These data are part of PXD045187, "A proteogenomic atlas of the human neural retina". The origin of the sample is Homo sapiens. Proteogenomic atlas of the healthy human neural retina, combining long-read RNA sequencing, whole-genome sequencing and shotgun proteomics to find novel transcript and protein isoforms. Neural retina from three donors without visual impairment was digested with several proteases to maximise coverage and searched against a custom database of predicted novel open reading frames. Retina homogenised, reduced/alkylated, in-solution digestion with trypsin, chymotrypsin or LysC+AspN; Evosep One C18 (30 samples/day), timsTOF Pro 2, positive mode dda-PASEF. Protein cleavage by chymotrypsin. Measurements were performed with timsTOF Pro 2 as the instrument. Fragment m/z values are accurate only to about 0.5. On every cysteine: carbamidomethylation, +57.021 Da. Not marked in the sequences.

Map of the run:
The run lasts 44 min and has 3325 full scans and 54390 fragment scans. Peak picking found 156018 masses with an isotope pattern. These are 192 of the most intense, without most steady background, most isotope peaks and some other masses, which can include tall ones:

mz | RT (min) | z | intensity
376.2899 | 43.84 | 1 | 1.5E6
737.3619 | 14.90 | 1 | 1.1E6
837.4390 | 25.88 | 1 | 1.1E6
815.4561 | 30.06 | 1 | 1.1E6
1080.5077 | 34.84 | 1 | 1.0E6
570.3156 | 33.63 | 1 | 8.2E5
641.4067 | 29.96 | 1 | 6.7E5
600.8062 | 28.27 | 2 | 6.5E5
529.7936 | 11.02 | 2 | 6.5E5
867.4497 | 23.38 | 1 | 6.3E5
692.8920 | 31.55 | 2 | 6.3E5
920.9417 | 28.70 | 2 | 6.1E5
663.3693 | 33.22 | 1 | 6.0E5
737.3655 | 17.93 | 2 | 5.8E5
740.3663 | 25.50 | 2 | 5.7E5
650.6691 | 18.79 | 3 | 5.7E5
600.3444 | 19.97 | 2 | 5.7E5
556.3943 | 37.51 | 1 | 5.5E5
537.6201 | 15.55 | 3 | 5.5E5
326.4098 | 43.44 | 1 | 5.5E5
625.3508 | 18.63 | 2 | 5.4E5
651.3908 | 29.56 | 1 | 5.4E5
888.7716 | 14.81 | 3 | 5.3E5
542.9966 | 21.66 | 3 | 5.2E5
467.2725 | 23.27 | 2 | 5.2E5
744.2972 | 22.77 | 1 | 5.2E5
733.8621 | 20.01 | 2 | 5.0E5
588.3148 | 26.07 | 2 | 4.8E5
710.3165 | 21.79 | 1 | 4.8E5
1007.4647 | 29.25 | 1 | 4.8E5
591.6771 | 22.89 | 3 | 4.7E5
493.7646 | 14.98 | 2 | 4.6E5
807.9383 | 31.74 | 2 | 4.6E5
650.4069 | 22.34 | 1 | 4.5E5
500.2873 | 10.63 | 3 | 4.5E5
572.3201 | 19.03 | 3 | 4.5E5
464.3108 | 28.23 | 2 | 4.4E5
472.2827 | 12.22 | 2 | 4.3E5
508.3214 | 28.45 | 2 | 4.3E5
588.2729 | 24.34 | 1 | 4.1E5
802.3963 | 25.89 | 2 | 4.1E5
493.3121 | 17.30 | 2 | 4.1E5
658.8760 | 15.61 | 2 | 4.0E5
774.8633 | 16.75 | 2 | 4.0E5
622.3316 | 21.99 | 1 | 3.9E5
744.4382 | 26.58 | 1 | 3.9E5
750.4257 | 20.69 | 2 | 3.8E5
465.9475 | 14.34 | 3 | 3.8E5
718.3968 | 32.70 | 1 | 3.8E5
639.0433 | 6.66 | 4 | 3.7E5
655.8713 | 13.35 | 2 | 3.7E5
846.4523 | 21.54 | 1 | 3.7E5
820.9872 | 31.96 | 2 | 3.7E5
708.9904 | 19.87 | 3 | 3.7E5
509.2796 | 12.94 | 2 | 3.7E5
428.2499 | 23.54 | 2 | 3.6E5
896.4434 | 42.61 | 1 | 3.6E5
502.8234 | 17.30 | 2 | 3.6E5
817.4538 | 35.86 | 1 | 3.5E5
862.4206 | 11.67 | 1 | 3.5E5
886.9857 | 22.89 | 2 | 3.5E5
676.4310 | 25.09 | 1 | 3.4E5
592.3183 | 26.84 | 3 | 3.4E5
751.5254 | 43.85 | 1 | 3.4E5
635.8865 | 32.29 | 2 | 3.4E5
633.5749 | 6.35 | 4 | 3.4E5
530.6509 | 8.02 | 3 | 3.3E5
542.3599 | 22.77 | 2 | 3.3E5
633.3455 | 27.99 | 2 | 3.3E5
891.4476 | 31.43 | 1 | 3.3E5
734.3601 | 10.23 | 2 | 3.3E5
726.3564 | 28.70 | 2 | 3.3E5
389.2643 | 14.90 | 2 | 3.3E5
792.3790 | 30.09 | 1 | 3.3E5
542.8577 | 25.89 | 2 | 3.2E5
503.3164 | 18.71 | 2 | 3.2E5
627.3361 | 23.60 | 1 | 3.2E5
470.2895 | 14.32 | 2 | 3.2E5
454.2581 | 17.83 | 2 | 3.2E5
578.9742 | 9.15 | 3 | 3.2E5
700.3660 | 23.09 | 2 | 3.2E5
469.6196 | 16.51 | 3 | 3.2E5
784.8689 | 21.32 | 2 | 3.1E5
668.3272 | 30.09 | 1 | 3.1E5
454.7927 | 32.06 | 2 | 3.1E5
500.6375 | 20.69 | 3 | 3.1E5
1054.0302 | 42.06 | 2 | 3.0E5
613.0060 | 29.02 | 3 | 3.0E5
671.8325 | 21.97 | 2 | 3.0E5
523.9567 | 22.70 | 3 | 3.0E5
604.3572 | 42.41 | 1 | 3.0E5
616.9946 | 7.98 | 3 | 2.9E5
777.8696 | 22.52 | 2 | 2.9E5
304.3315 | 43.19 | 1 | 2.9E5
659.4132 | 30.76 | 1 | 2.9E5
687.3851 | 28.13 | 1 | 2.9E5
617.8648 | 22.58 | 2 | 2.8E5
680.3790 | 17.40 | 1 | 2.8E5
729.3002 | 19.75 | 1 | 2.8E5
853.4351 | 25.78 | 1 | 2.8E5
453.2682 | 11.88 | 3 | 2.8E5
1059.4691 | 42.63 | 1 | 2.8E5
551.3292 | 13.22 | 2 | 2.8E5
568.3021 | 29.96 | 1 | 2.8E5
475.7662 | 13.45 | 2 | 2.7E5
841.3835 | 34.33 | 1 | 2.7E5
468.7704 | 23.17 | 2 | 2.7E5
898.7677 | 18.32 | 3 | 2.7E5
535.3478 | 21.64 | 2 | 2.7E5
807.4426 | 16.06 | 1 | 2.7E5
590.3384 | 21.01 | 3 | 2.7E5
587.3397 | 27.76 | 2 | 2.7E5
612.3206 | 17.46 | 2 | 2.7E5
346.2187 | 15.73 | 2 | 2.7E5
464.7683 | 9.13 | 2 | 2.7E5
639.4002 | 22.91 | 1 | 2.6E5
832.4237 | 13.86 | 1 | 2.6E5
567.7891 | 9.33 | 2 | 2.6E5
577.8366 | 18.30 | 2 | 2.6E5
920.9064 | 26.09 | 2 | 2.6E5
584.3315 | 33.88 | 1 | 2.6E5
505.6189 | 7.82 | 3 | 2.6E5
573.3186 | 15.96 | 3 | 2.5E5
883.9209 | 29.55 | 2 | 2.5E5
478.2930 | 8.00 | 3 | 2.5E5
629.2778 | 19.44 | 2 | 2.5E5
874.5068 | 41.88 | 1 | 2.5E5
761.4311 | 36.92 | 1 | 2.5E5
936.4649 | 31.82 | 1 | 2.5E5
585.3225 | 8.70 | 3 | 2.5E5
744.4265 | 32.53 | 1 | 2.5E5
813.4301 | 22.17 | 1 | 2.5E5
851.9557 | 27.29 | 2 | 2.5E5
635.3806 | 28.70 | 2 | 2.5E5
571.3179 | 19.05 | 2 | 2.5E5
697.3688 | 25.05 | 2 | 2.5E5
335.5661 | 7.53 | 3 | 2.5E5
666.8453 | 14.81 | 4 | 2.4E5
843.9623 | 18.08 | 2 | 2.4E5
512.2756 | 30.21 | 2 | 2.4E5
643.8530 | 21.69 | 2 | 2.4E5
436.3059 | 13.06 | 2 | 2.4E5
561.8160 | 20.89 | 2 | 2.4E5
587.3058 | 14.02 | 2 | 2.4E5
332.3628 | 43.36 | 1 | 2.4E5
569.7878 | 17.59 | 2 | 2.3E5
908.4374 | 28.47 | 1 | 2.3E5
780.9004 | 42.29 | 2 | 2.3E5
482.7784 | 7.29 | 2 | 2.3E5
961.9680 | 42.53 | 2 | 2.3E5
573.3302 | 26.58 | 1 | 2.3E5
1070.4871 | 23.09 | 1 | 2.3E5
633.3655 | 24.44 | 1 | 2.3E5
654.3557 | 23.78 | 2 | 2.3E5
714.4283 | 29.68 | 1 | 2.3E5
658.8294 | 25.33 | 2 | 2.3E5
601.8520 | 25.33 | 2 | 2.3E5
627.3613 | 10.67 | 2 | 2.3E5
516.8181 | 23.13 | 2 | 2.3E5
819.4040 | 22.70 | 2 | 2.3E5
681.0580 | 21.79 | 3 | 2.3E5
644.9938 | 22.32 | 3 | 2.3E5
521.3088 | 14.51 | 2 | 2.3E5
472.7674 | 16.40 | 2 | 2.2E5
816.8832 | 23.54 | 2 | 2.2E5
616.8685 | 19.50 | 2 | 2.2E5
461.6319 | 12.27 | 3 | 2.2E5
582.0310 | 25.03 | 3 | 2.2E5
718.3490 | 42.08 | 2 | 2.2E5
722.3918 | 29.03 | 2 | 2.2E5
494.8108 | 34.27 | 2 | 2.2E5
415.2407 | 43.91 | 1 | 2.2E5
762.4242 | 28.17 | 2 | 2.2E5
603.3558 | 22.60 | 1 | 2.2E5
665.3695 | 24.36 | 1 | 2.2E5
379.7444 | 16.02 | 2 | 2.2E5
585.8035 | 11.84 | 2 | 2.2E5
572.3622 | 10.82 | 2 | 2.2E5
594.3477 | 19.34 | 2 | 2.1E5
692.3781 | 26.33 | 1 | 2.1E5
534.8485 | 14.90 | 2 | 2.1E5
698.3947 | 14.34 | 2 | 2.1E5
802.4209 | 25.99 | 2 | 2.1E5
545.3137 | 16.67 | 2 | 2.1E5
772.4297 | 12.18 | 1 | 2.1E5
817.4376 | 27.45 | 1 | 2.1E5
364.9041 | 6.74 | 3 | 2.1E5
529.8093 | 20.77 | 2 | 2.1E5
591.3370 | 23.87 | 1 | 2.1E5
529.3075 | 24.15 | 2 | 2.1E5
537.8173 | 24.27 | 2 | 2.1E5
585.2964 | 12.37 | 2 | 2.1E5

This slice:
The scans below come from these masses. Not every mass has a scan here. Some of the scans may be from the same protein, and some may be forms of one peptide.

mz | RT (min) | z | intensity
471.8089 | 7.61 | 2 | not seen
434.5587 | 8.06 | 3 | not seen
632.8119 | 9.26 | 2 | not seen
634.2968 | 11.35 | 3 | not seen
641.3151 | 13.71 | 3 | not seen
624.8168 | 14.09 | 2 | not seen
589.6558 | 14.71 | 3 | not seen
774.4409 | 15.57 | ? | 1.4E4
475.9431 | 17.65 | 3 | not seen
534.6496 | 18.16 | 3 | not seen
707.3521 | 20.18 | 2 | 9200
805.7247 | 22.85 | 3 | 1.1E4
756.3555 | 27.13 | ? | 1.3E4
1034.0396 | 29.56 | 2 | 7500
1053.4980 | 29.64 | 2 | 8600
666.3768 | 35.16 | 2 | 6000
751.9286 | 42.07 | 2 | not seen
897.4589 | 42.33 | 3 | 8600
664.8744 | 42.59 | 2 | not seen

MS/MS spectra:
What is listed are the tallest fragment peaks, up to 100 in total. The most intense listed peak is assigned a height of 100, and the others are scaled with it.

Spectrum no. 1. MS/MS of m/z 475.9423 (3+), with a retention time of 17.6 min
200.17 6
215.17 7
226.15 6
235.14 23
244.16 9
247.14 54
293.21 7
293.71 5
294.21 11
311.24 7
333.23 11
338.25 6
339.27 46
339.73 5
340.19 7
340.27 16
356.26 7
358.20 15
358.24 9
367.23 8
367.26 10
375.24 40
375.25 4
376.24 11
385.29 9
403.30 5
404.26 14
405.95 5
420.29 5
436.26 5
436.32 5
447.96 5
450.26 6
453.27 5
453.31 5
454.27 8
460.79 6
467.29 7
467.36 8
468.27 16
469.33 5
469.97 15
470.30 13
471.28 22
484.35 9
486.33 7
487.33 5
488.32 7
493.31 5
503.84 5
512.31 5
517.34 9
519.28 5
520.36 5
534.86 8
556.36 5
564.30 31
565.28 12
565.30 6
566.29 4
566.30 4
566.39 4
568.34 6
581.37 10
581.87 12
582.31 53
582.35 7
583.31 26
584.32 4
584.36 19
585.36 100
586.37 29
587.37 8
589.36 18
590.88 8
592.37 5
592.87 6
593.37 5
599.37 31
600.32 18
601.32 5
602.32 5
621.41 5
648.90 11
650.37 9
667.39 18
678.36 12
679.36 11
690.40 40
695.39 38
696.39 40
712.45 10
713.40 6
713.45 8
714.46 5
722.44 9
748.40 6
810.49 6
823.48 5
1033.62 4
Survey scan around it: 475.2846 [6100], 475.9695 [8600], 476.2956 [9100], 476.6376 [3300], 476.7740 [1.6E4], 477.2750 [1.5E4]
Possible identities:
  ELDKNLKPIKPM - almost certain
Explained peaks:
mz,ion
215.17,a2
247.14,y2
358.20,b3
375.24,y3
468.27,b4-H2O
471.28,y4-NH3 or y8^2
486.33,b4
488.32,y4
517.34,b9-H2O^2
534.86,y9^2
568.34,y5-NH3
581.37,b10-H2O^2
582.31,b5-H2O
585.36,y5
586.37,y5 isotope
592.37,y10^2
648.90,y11^2
695.39,b6-H2O
713.45,y6 or b6
823.48,b7-H2O
1033.62,b9-H2O

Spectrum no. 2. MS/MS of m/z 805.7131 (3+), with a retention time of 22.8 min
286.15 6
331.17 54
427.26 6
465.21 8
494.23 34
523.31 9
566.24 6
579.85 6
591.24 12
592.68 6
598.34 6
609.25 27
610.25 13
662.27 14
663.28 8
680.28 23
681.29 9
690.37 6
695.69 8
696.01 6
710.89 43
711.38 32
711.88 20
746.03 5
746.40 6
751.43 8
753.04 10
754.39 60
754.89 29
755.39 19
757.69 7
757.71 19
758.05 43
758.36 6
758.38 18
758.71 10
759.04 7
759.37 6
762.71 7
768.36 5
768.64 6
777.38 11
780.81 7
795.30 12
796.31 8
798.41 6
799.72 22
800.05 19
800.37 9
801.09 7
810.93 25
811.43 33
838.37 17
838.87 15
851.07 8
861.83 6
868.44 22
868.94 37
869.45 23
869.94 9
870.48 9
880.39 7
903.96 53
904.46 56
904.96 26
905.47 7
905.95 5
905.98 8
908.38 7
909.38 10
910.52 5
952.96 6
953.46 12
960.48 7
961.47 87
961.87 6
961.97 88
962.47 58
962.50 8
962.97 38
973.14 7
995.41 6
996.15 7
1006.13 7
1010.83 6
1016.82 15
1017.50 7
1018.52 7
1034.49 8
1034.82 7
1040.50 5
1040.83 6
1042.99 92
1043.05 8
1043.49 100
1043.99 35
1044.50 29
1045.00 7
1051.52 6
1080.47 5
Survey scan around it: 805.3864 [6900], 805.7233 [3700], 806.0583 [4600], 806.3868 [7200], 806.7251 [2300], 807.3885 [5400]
Possible identities:
  SGWYDADLSPAGHEEAKRGGQAL - almost certain
Explained peaks:
mz,ion
331.17,y3 or b3
427.26,y5-H2O
494.23,b4
591.24,b5-H2O
598.34,y11^2
609.25,b5
610.25,b5 isotope
662.27,b6-H2O or y13^2
680.28,b6
681.29,b6 isotope
695.69,y20^3 or b20^3
710.89,y14^2
754.39,y15^2
758.05,y21^3
795.30,b7
810.93,y16^2
868.94,y17^2
903.96,y18^2
908.38,b8
961.47,y19^2
995.41,b9
1042.99,y20^2 or b20^2

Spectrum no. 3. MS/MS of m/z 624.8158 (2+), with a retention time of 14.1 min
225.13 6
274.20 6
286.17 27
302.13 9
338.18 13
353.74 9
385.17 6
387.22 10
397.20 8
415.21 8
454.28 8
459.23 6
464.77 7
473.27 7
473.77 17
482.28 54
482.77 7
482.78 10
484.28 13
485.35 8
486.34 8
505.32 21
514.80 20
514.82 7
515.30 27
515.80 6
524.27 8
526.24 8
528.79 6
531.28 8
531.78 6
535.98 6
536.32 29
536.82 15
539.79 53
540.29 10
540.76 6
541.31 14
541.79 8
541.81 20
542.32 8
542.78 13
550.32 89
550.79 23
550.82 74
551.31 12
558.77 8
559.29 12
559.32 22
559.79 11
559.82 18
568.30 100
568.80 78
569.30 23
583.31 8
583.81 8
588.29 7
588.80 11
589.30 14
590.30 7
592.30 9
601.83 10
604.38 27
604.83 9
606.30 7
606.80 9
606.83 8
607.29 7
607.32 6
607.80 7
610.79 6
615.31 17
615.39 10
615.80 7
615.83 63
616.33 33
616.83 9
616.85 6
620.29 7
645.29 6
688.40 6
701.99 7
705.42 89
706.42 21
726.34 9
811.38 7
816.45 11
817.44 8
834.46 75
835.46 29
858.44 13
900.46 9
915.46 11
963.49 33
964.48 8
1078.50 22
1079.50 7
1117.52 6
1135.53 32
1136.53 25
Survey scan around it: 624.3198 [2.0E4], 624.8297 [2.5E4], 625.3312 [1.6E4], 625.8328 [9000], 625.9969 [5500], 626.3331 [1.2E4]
Possible identities:
  LGDEETVRKAM - almost certain
Explained peaks:
mz,ion
286.17,b3
387.22,a4
397.20,b4-H2O
415.21,b4
482.28,y8^2
505.32,y4
526.24,b5-H2O
539.79,y9^2
550.32,b10^2
568.30,y10^2
604.38,y5
615.83,precursor-H2O^2
645.29,b6
688.40,y6-NH3
705.42,y6
706.42,y6 isotope
726.34,b7-H2O
816.45,y7-H2O
834.46,y7
835.46,y7 isotope
900.46,b8
963.49,y8
964.48,y8 isotope
1078.50,y9
1079.50,y9 isotope
1117.52,y10-H2O
1135.53,y10
1136.53,y10 isotope

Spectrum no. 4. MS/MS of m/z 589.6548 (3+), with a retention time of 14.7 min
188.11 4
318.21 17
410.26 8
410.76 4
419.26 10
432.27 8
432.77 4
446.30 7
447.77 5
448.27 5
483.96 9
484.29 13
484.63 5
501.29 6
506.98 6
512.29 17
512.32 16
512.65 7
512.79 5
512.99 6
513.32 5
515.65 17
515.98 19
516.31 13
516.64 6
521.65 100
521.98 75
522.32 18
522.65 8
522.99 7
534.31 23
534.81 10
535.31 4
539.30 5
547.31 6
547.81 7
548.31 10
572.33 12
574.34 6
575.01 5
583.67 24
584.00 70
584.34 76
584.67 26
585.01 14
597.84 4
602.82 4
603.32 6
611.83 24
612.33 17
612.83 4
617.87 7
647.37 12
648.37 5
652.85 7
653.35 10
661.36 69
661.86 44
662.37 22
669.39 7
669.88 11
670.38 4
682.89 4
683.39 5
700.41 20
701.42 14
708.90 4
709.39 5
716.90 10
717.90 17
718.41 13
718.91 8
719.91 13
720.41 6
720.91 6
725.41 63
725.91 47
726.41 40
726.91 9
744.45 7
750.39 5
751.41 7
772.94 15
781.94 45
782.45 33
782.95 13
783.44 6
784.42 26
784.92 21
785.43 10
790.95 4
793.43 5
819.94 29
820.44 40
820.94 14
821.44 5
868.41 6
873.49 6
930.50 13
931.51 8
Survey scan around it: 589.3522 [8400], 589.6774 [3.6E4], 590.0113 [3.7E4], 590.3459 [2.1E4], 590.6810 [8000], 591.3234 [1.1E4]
Possible identities:
  KAETAAKHGEAQVKIW - almost certain
Explained peaks:
mz,ion
318.21,y2
419.26,b8^2
446.30,y3
447.77,b9^2
484.29,b5-NH3 or b14^3
501.29,b5
512.29,b10^2
521.65,b15^3
534.31,y9^2
547.81,b11^2
572.33,b6
584.00,precursor-H2O^3
611.83,b12^2
661.36,b13^2
669.39,y12^2
683.39,b7-NH3
700.41,b7
719.91,y13^2
725.41,b14^2
744.45,y6
781.94,b15^2
784.42,y14^2
819.94,y15^2
873.49,y7
930.50,y8
931.51,y8 isotope

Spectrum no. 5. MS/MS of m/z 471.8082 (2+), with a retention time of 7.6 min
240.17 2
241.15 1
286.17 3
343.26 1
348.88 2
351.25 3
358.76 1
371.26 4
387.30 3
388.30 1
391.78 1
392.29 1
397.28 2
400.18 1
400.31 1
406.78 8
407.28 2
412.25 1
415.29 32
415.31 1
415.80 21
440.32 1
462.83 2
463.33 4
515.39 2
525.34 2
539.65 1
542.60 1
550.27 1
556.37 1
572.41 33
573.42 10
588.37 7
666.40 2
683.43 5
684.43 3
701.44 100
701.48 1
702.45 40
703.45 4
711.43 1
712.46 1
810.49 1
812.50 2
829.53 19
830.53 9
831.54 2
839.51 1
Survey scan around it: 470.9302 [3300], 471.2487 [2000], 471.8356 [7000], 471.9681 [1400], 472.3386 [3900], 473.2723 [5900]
Possible identities:
  IKEGKRVL - almost certain
Explained peaks:
mz,ion
351.25,y6^2
371.26,b3
387.30,y3
415.29,y7^2
572.41,y5
573.42,y5 isotope
683.43,y6-H2O
701.44,y6
829.53,y7
830.53,y7 isotope

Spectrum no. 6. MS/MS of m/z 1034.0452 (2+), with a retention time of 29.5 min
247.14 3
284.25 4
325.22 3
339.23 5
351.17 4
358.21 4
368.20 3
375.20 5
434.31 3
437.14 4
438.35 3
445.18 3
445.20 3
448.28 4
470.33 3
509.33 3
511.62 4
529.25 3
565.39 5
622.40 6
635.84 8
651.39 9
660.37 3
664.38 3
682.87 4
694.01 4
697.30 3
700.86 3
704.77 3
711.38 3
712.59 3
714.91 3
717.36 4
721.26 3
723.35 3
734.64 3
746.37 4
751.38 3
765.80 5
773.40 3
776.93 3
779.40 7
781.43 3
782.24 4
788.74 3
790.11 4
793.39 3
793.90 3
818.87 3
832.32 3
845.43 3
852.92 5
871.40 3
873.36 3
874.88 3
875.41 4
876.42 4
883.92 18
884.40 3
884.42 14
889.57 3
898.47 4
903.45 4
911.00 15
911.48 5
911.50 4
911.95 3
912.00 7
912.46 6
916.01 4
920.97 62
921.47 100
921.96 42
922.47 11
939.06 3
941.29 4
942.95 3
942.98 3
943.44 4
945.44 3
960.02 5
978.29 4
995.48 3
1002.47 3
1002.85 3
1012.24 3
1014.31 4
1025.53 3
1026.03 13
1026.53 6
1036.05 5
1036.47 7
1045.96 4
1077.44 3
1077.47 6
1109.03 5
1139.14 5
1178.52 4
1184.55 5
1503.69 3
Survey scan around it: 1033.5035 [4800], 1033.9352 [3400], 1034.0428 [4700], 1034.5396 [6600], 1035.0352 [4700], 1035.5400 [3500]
Possible identities:
  IIPLQGPGLTTTESRQQPM - almost certain
Explained peaks:
mz,ion
247.14,y2
375.20,y3
565.39,b5
622.40,b6
746.37,y6
875.41,y7
889.57,b9
911.00,b17^2
920.97,y17^2
1026.03,precursor-NH3^2
1077.47,y9
1178.52,y10

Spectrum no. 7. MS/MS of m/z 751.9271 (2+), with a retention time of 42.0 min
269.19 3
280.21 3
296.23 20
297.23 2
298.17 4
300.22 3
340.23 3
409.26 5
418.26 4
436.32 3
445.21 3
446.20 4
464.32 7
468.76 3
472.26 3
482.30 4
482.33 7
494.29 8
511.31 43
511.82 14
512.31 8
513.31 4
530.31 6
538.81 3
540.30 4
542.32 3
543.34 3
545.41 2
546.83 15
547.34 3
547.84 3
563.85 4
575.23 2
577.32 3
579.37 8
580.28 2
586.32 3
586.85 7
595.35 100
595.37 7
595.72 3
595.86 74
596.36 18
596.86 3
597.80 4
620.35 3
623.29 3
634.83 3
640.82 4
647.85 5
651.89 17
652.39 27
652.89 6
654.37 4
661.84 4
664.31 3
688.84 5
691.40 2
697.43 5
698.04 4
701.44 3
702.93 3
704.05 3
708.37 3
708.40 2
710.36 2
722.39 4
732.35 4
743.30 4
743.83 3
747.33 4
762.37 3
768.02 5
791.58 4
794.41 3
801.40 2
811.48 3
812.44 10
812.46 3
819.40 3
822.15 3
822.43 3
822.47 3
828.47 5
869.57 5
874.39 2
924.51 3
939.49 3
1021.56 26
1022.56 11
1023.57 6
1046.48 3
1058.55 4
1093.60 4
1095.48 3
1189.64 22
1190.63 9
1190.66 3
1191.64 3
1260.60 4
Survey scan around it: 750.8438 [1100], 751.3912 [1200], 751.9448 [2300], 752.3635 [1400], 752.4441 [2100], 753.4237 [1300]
Possible identities:
  VTLPAPLDTINVHL - almost certain
Explained peaks:
mz,ion
269.19,y2
296.23,b3-H2O
511.31,y9^2
546.83,y10^2
577.32,y5-H2O
579.37,b6
580.28,b6 isotope
595.35,y5
651.89,y12^2
794.41,y7-NH3
811.48,y7
924.51,y8
1021.56,y9 or b10
1189.64,y11
1190.63,y11 isotope

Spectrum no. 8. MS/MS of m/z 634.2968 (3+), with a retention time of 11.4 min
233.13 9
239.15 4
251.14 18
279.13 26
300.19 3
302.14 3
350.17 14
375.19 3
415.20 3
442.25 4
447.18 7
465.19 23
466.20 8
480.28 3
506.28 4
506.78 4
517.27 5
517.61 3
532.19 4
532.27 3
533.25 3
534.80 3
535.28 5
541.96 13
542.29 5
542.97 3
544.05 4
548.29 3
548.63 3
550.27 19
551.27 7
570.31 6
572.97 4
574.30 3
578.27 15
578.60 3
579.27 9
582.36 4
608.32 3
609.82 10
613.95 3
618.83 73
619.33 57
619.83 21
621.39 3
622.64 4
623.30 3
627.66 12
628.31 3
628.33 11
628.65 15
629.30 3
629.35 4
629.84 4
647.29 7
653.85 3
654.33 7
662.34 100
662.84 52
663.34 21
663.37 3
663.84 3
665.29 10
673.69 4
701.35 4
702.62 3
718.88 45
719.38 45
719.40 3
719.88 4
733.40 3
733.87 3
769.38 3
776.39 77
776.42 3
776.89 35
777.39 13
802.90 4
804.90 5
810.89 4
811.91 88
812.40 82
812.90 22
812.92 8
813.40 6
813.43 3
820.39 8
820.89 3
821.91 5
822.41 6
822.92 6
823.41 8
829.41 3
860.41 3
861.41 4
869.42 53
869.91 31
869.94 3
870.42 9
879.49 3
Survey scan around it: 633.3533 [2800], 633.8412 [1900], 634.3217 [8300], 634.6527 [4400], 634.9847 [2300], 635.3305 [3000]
Possible identities:
  YDADLSPAGHEEAKRGGQ - almost certain
Explained peaks:
mz,ion
233.13,b4^2
251.14,a2
279.13,b2
350.17,b3
465.19,b4
466.20,b4 isotope
541.96,y16^3 or b15-H2O^3
550.27,a5
578.27,b5
609.82,y12-H2O^2
618.83,y12^2
628.65,precursor-H2O^3
662.34,y13^2
665.29,b6
718.88,y14^2
776.39,y15^2
811.91,y16^2
869.42,y17^2

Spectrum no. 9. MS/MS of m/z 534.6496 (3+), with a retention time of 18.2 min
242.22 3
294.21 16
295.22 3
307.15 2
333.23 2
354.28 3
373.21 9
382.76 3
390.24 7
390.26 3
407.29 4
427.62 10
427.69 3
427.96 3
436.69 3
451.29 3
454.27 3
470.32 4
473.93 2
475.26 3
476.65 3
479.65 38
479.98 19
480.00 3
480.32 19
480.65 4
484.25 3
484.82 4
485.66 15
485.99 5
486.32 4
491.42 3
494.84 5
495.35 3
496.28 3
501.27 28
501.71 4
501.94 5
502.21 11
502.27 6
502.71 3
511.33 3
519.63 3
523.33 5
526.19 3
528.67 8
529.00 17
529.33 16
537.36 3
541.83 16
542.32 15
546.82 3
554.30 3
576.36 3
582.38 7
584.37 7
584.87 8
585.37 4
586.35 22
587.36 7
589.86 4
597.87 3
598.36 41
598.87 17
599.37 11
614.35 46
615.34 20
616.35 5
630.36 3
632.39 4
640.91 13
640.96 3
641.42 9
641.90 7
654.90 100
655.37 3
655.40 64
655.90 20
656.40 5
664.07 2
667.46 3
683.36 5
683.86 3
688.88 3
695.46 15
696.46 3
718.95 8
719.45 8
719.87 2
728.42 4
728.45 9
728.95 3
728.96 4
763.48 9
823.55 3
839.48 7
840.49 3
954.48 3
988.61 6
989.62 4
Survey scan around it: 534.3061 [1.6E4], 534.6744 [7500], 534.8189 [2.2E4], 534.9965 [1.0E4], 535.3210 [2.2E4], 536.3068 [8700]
Possible identities:
  RSEQLPKKDIIKF - almost certain
Explained peaks:
mz,ion
294.21,y2
373.21,b3
407.29,y3
479.65,b12^3
501.27,b4
529.00,precursor-H2O^3
541.83,b9^2
586.35,a5
598.36,b10^2
614.35,b5
654.90,b11^2
763.48,y6
839.48,b7
840.49,b7 isotope
988.61,y8
989.62,y8 isotope

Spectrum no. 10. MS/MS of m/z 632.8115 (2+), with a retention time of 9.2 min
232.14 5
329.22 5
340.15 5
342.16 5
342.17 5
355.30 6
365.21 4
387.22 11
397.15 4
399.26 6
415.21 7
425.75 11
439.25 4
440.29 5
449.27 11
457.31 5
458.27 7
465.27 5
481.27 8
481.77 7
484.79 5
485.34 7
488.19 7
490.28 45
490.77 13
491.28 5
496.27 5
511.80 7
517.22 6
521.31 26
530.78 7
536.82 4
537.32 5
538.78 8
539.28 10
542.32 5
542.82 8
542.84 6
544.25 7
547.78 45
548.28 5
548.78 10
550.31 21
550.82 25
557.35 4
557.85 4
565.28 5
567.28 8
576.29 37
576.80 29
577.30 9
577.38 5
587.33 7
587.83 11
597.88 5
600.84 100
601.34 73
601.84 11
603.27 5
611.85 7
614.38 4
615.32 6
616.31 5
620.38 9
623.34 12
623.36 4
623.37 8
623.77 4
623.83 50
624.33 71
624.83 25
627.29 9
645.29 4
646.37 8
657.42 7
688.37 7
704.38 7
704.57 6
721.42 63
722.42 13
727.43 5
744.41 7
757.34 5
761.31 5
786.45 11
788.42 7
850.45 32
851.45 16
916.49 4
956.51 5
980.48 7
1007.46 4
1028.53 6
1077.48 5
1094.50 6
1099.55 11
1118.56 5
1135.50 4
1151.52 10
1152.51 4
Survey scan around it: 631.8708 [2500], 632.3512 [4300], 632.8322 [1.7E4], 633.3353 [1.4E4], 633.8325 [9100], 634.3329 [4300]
Compared with scan 3, the neutral mass is about 15.99 Da heavier. Shared peaks include that scan's b4, b6 and b10^2. Moved by the same mass, divided by the ion's charge: scan 3's y4 to 521.31, y5 to 620.38, y6 to 721.42, y7 to 850.45, y8^2 to 490.28.
Possible identities:
  LGDEETVRKAM(+15.99) - almost certain
Explained peaks:
mz,ion
365.21,y3
387.22,a4
397.15,b4-H2O
415.21,b4
425.75,y7^2
481.27,y8-H2O^2
490.28,y8^2
521.31,y4
544.25,b5
547.78,y9^2
550.31,b10^2
576.29,y10^2
620.38,y5
623.83,precursor-H2O^2
627.29,b6-H2O
645.29,b6
704.38,y6-NH3
721.42,y6
722.42,y6 isotope
744.41,b7
850.45,y7
851.45,y7 isotope
1028.53,b9
1077.48,y9-NH3
1094.50,y9
1099.55,b10
1151.52,y10
1152.51,y10 isotope

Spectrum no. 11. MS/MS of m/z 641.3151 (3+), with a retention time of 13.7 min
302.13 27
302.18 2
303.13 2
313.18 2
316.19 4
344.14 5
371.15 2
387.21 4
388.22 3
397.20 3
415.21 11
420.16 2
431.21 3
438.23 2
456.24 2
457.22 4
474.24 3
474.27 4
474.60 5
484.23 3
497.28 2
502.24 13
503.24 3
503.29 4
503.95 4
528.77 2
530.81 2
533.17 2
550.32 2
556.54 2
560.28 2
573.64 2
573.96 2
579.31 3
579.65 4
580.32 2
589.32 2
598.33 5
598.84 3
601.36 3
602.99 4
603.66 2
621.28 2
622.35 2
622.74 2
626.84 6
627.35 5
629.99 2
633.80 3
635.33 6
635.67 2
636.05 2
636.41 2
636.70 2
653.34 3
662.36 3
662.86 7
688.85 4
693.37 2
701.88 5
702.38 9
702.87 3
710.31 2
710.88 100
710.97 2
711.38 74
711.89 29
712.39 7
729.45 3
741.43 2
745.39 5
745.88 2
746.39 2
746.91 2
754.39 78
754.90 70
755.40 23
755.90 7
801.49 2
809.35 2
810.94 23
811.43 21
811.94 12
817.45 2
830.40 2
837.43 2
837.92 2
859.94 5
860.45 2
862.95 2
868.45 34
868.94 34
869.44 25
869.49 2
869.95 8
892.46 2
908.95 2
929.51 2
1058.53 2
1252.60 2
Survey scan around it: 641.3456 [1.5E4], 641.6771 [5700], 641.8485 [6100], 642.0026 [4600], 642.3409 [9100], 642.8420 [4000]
Compared with scan 2, this peptide measures about 493.19 Da lighter. Recurring here: that scan's y11^2, y14^2, y15^2, y16^2 and y17^2. Moved by the same mass: that scan's b7 to 302.13 (b3 here), b8 to 415.21 (b4 here), b9 to 502.24 (b5 here).
Possible identities:
  DADLSPAGHEEAKRGGQAL - almost certain
Explained peaks:
mz,ion
302.13,b3
313.18,y3-H2O
397.20,b4-H2O
415.21,b4
484.23,b5-H2O
502.24,b5
503.24,b5 isotope
598.33,y11^2
601.36,y6
626.84,y12^2
662.36,y13^2
710.88,y14^2
729.45,y7
754.39,y15^2
810.94,y16^2
868.45,y17^2

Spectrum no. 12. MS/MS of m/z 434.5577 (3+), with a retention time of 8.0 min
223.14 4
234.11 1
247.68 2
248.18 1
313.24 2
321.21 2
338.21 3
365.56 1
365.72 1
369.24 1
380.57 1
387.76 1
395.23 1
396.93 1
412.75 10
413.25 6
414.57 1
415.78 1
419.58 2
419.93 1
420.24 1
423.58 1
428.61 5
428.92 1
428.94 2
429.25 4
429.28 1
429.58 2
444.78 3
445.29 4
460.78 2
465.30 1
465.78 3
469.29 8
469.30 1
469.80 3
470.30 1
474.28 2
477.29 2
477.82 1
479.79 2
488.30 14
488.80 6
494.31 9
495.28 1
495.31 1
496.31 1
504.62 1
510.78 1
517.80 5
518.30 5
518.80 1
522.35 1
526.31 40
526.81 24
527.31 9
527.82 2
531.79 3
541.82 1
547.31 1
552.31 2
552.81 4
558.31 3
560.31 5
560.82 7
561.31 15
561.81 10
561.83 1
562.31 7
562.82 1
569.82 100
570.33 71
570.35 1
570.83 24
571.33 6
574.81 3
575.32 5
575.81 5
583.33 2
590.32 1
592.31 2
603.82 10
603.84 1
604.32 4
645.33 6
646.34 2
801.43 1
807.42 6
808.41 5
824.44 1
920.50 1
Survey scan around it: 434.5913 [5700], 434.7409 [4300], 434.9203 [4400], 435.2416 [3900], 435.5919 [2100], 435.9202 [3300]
Possible identities:
  YSNISKDRRY - almost certain
Explained peaks:
mz,ion
223.14,a2
338.21,y2
412.75,y6^2
469.29,y7^2
494.31,y3
495.28,y3 isotope
526.31,y8^2
569.82,y9^2

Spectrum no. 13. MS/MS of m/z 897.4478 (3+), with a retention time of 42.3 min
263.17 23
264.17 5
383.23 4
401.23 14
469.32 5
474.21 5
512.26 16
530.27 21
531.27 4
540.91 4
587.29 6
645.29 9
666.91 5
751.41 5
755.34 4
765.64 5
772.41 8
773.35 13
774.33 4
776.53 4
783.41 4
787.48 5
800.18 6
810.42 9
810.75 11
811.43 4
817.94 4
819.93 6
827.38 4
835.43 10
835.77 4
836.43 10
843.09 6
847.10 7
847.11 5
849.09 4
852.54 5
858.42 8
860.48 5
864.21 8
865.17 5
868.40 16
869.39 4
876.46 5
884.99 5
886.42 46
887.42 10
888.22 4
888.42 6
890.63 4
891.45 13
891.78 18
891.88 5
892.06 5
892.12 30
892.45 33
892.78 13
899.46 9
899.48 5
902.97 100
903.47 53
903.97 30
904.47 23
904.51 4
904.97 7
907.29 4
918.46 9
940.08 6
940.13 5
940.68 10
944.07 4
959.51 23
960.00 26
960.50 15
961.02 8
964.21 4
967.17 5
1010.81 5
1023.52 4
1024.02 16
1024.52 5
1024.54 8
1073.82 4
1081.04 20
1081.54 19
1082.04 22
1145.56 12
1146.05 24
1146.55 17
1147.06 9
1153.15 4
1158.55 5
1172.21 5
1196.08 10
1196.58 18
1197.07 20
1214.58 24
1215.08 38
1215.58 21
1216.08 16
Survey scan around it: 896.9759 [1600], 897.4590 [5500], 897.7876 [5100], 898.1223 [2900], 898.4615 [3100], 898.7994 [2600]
Possible identities:
  ADLTEDQLPSCESLKDTIARALPF - highly likely
Explained peaks:
mz,ion
263.17,y2
383.23,b4-H2O
401.23,b4
512.26,b5-H2O
530.27,b5
531.27,b5 isotope
645.29,b6
755.34,b7-H2O
773.35,b7
774.33,b7 isotope
787.48,y7
835.43,b15-H2O^2 or y22^3
868.40,b8-H2O
886.42,b8
887.42,b8 isotope
891.78,precursor-H2O^3
902.97,y16^2
960.00,y17^2
1024.02,y18^2
1081.04,y19^2
1146.05,y20^2
1196.58,y21^2
1215.08,b22^2

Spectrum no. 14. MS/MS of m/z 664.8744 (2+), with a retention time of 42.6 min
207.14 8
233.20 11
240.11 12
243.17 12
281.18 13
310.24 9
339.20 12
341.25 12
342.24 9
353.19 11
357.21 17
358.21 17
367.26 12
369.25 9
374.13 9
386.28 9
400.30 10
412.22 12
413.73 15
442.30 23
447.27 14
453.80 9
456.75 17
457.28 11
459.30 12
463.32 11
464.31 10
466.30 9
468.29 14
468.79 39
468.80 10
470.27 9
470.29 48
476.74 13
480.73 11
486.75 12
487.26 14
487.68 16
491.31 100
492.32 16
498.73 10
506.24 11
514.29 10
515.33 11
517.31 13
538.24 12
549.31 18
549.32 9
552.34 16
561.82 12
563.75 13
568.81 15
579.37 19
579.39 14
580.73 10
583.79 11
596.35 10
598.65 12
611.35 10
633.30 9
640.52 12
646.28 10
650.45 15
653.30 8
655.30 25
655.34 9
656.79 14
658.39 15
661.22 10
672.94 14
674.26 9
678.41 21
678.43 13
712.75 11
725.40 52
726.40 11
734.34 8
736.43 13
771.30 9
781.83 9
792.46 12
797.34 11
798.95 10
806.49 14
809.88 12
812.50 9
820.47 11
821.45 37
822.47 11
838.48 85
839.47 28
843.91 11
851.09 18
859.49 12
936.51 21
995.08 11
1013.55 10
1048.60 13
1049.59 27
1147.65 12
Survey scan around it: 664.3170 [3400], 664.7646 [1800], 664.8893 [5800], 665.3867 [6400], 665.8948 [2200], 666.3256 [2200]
Possible identities:
  ELNLPTGIPIVY - almost certain
Explained peaks:
mz,ion
243.17,b2
281.18,y2
339.20,b3-H2O
357.21,b3
442.30,a4
470.29,b4
491.31,y4
492.32,y4 isotope
549.31,b5-H2O
725.40,b7
726.40,b7 isotope
820.47,b8-H2O
821.45,b8-NH3
822.47,b8-NH3 isotope
838.48,b8
839.47,b8 isotope
859.49,y8
1048.60,b10
1147.65,b11

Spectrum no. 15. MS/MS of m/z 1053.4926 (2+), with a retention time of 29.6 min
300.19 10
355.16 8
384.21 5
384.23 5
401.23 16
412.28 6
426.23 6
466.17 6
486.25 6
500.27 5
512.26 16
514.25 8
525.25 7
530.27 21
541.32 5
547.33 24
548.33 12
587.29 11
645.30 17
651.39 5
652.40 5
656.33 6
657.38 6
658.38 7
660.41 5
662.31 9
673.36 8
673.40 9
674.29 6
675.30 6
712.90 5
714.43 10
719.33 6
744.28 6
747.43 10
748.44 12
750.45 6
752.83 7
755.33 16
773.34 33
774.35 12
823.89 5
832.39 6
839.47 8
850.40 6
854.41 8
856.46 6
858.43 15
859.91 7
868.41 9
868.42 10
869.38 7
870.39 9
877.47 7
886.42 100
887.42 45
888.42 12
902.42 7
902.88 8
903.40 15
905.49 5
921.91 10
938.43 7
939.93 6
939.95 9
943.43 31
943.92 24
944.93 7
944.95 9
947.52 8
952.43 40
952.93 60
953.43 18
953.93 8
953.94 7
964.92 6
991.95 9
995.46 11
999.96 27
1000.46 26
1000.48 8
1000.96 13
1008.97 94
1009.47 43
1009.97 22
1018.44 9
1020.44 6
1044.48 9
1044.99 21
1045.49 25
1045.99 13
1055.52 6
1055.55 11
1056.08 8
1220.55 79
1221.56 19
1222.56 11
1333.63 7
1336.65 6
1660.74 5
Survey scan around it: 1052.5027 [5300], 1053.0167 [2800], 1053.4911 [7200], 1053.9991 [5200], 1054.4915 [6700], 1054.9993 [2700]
Compared with scan 13, the neutral mass is about 584.35 Da lighter. The peaks in common include that scan's b4, b5, b6, b7 and b8.
Possible identities:
  ADLTEDQLPSCESLKDTIA - almost certain
Explained peaks:
mz,ion
300.19,b3
384.21,b4-NH3
401.23,b4
512.26,b5-H2O
530.27,b5
547.33,y5
645.30,b6
658.38,y12-H2O^2
660.41,y6
747.43,y7
755.33,b7-H2O
773.34,b7
774.35,b7 isotope
858.43,a8 or y8-H2O
868.42,b8-H2O
886.42,b8
887.42,b8 isotope
943.43,b17-H2O^2
952.93,b17^2
1008.97,b18^2 or y18-H2O^2
1018.44,y9-H2O or y18^2
1044.48,precursor-H2O^2
1220.55,y11
1221.56,y11 isotope
1333.63,y12

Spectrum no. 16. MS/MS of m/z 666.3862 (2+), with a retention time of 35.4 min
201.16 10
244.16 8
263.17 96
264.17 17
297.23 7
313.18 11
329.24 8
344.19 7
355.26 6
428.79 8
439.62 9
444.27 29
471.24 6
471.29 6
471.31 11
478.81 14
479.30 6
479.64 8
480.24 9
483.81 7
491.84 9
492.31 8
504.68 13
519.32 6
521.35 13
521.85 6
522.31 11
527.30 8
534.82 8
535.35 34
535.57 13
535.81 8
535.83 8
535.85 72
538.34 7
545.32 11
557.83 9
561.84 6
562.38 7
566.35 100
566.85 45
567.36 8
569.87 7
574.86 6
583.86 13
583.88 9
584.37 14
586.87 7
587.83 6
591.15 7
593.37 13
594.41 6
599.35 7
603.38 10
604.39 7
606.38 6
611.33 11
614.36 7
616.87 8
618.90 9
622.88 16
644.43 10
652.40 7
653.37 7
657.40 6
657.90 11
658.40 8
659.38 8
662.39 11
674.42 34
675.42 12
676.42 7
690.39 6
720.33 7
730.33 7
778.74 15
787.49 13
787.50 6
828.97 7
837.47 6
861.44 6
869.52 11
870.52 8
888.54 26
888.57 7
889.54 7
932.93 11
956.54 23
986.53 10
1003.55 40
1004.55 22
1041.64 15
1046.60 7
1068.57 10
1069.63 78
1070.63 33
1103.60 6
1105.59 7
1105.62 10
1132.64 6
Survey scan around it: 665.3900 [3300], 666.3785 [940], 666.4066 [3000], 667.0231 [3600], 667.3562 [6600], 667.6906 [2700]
Relative to scan 13, the neutral mass is about 1358.56 Da lighter. Recurring here: scan 13's y2 and y7. Shifted by that mass, divided by the ion's charge: that scan's b22^2 to 535.35 (b10^2 here).
Possible identities:
  SLKDTIARALPF - almost certain
Explained peaks:
mz,ion
201.16,b2
263.17,y2
329.24,b3
444.27,b4
478.81,b9^2
527.30,b5-H2O
535.35,b10^2
545.32,b5
566.35,y10^2
583.86,b11^2
603.38,y5
622.88,y11^2
658.40,b6
674.42,y6
675.42,y6 isotope
787.49,y7
888.54,y8
956.54,b9
986.53,y9-NH3
1003.55,y9
1004.55,y9 isotope
1041.64,a10
1069.63,b10
1070.63,b10 isotope

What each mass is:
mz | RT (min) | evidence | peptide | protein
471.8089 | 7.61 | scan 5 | IKEGKRVL | PGAM1 (or a close relative)
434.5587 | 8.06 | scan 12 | YSNISKDRRY | PGAM1 (or a close relative)
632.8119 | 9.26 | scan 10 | LGDEETVRKAM(+15.99) | PGAM1 (or a close relative)
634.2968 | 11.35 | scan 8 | YDADLSPAGHEEAKRGGQ | PGAM1 (or a close relative)
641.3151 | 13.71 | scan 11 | DADLSPAGHEEAKRGGQAL | PGAM1 (or a close relative)
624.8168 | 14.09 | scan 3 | LGDEETVRKAM | PGAM1 (or a close relative)
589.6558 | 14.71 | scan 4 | KAETAAKHGEAQVKIW | PGAM1 (or a close relative)
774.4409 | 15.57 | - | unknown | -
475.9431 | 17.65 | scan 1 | ELDKNLKPIKPM | PGAM1 (or a close relative)
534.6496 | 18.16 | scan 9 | RSEQLPKKDIIKF | FKBP3
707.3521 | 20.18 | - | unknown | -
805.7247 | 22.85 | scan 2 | SGWYDADLSPAGHEEAKRGGQAL | PGAM1
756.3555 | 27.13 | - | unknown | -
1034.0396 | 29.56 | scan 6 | IIPLQGPGLTTTESRQQPM | GAA
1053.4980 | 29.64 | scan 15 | ADLTEDQLPSCESLKDTIA | PGAM1
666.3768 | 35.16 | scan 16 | SLKDTIARALPF | PGAM1 (or a close relative)
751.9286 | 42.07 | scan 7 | VTLPAPLDTINVHL | GAA
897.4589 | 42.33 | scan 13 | ADLTEDQLPSCESLKDTIARALPF | PGAM1
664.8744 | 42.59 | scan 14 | ELNLPTGIPIVY | PGAM1 (or a close relative)

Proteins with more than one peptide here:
- Scans 1, 2, 3, 4, 5, 8, 10, 11, 12, 13, 14, 15 and 16: 12 peptides of Phosphoglycerate mutase 1 (PGAM1, P18669). These scans cover residues 23-45, 100-115, 133-166, 175-182, 207-230 and 233-243 of its 254 residues. 9 of the peptides could also come from a close relative.
- Scans 6 and 7: 2 peptides of Lysosomal alpha-glucosidase (GAA, P10253). These scans cover residues 805-818 and 823-841 of its 952 residues.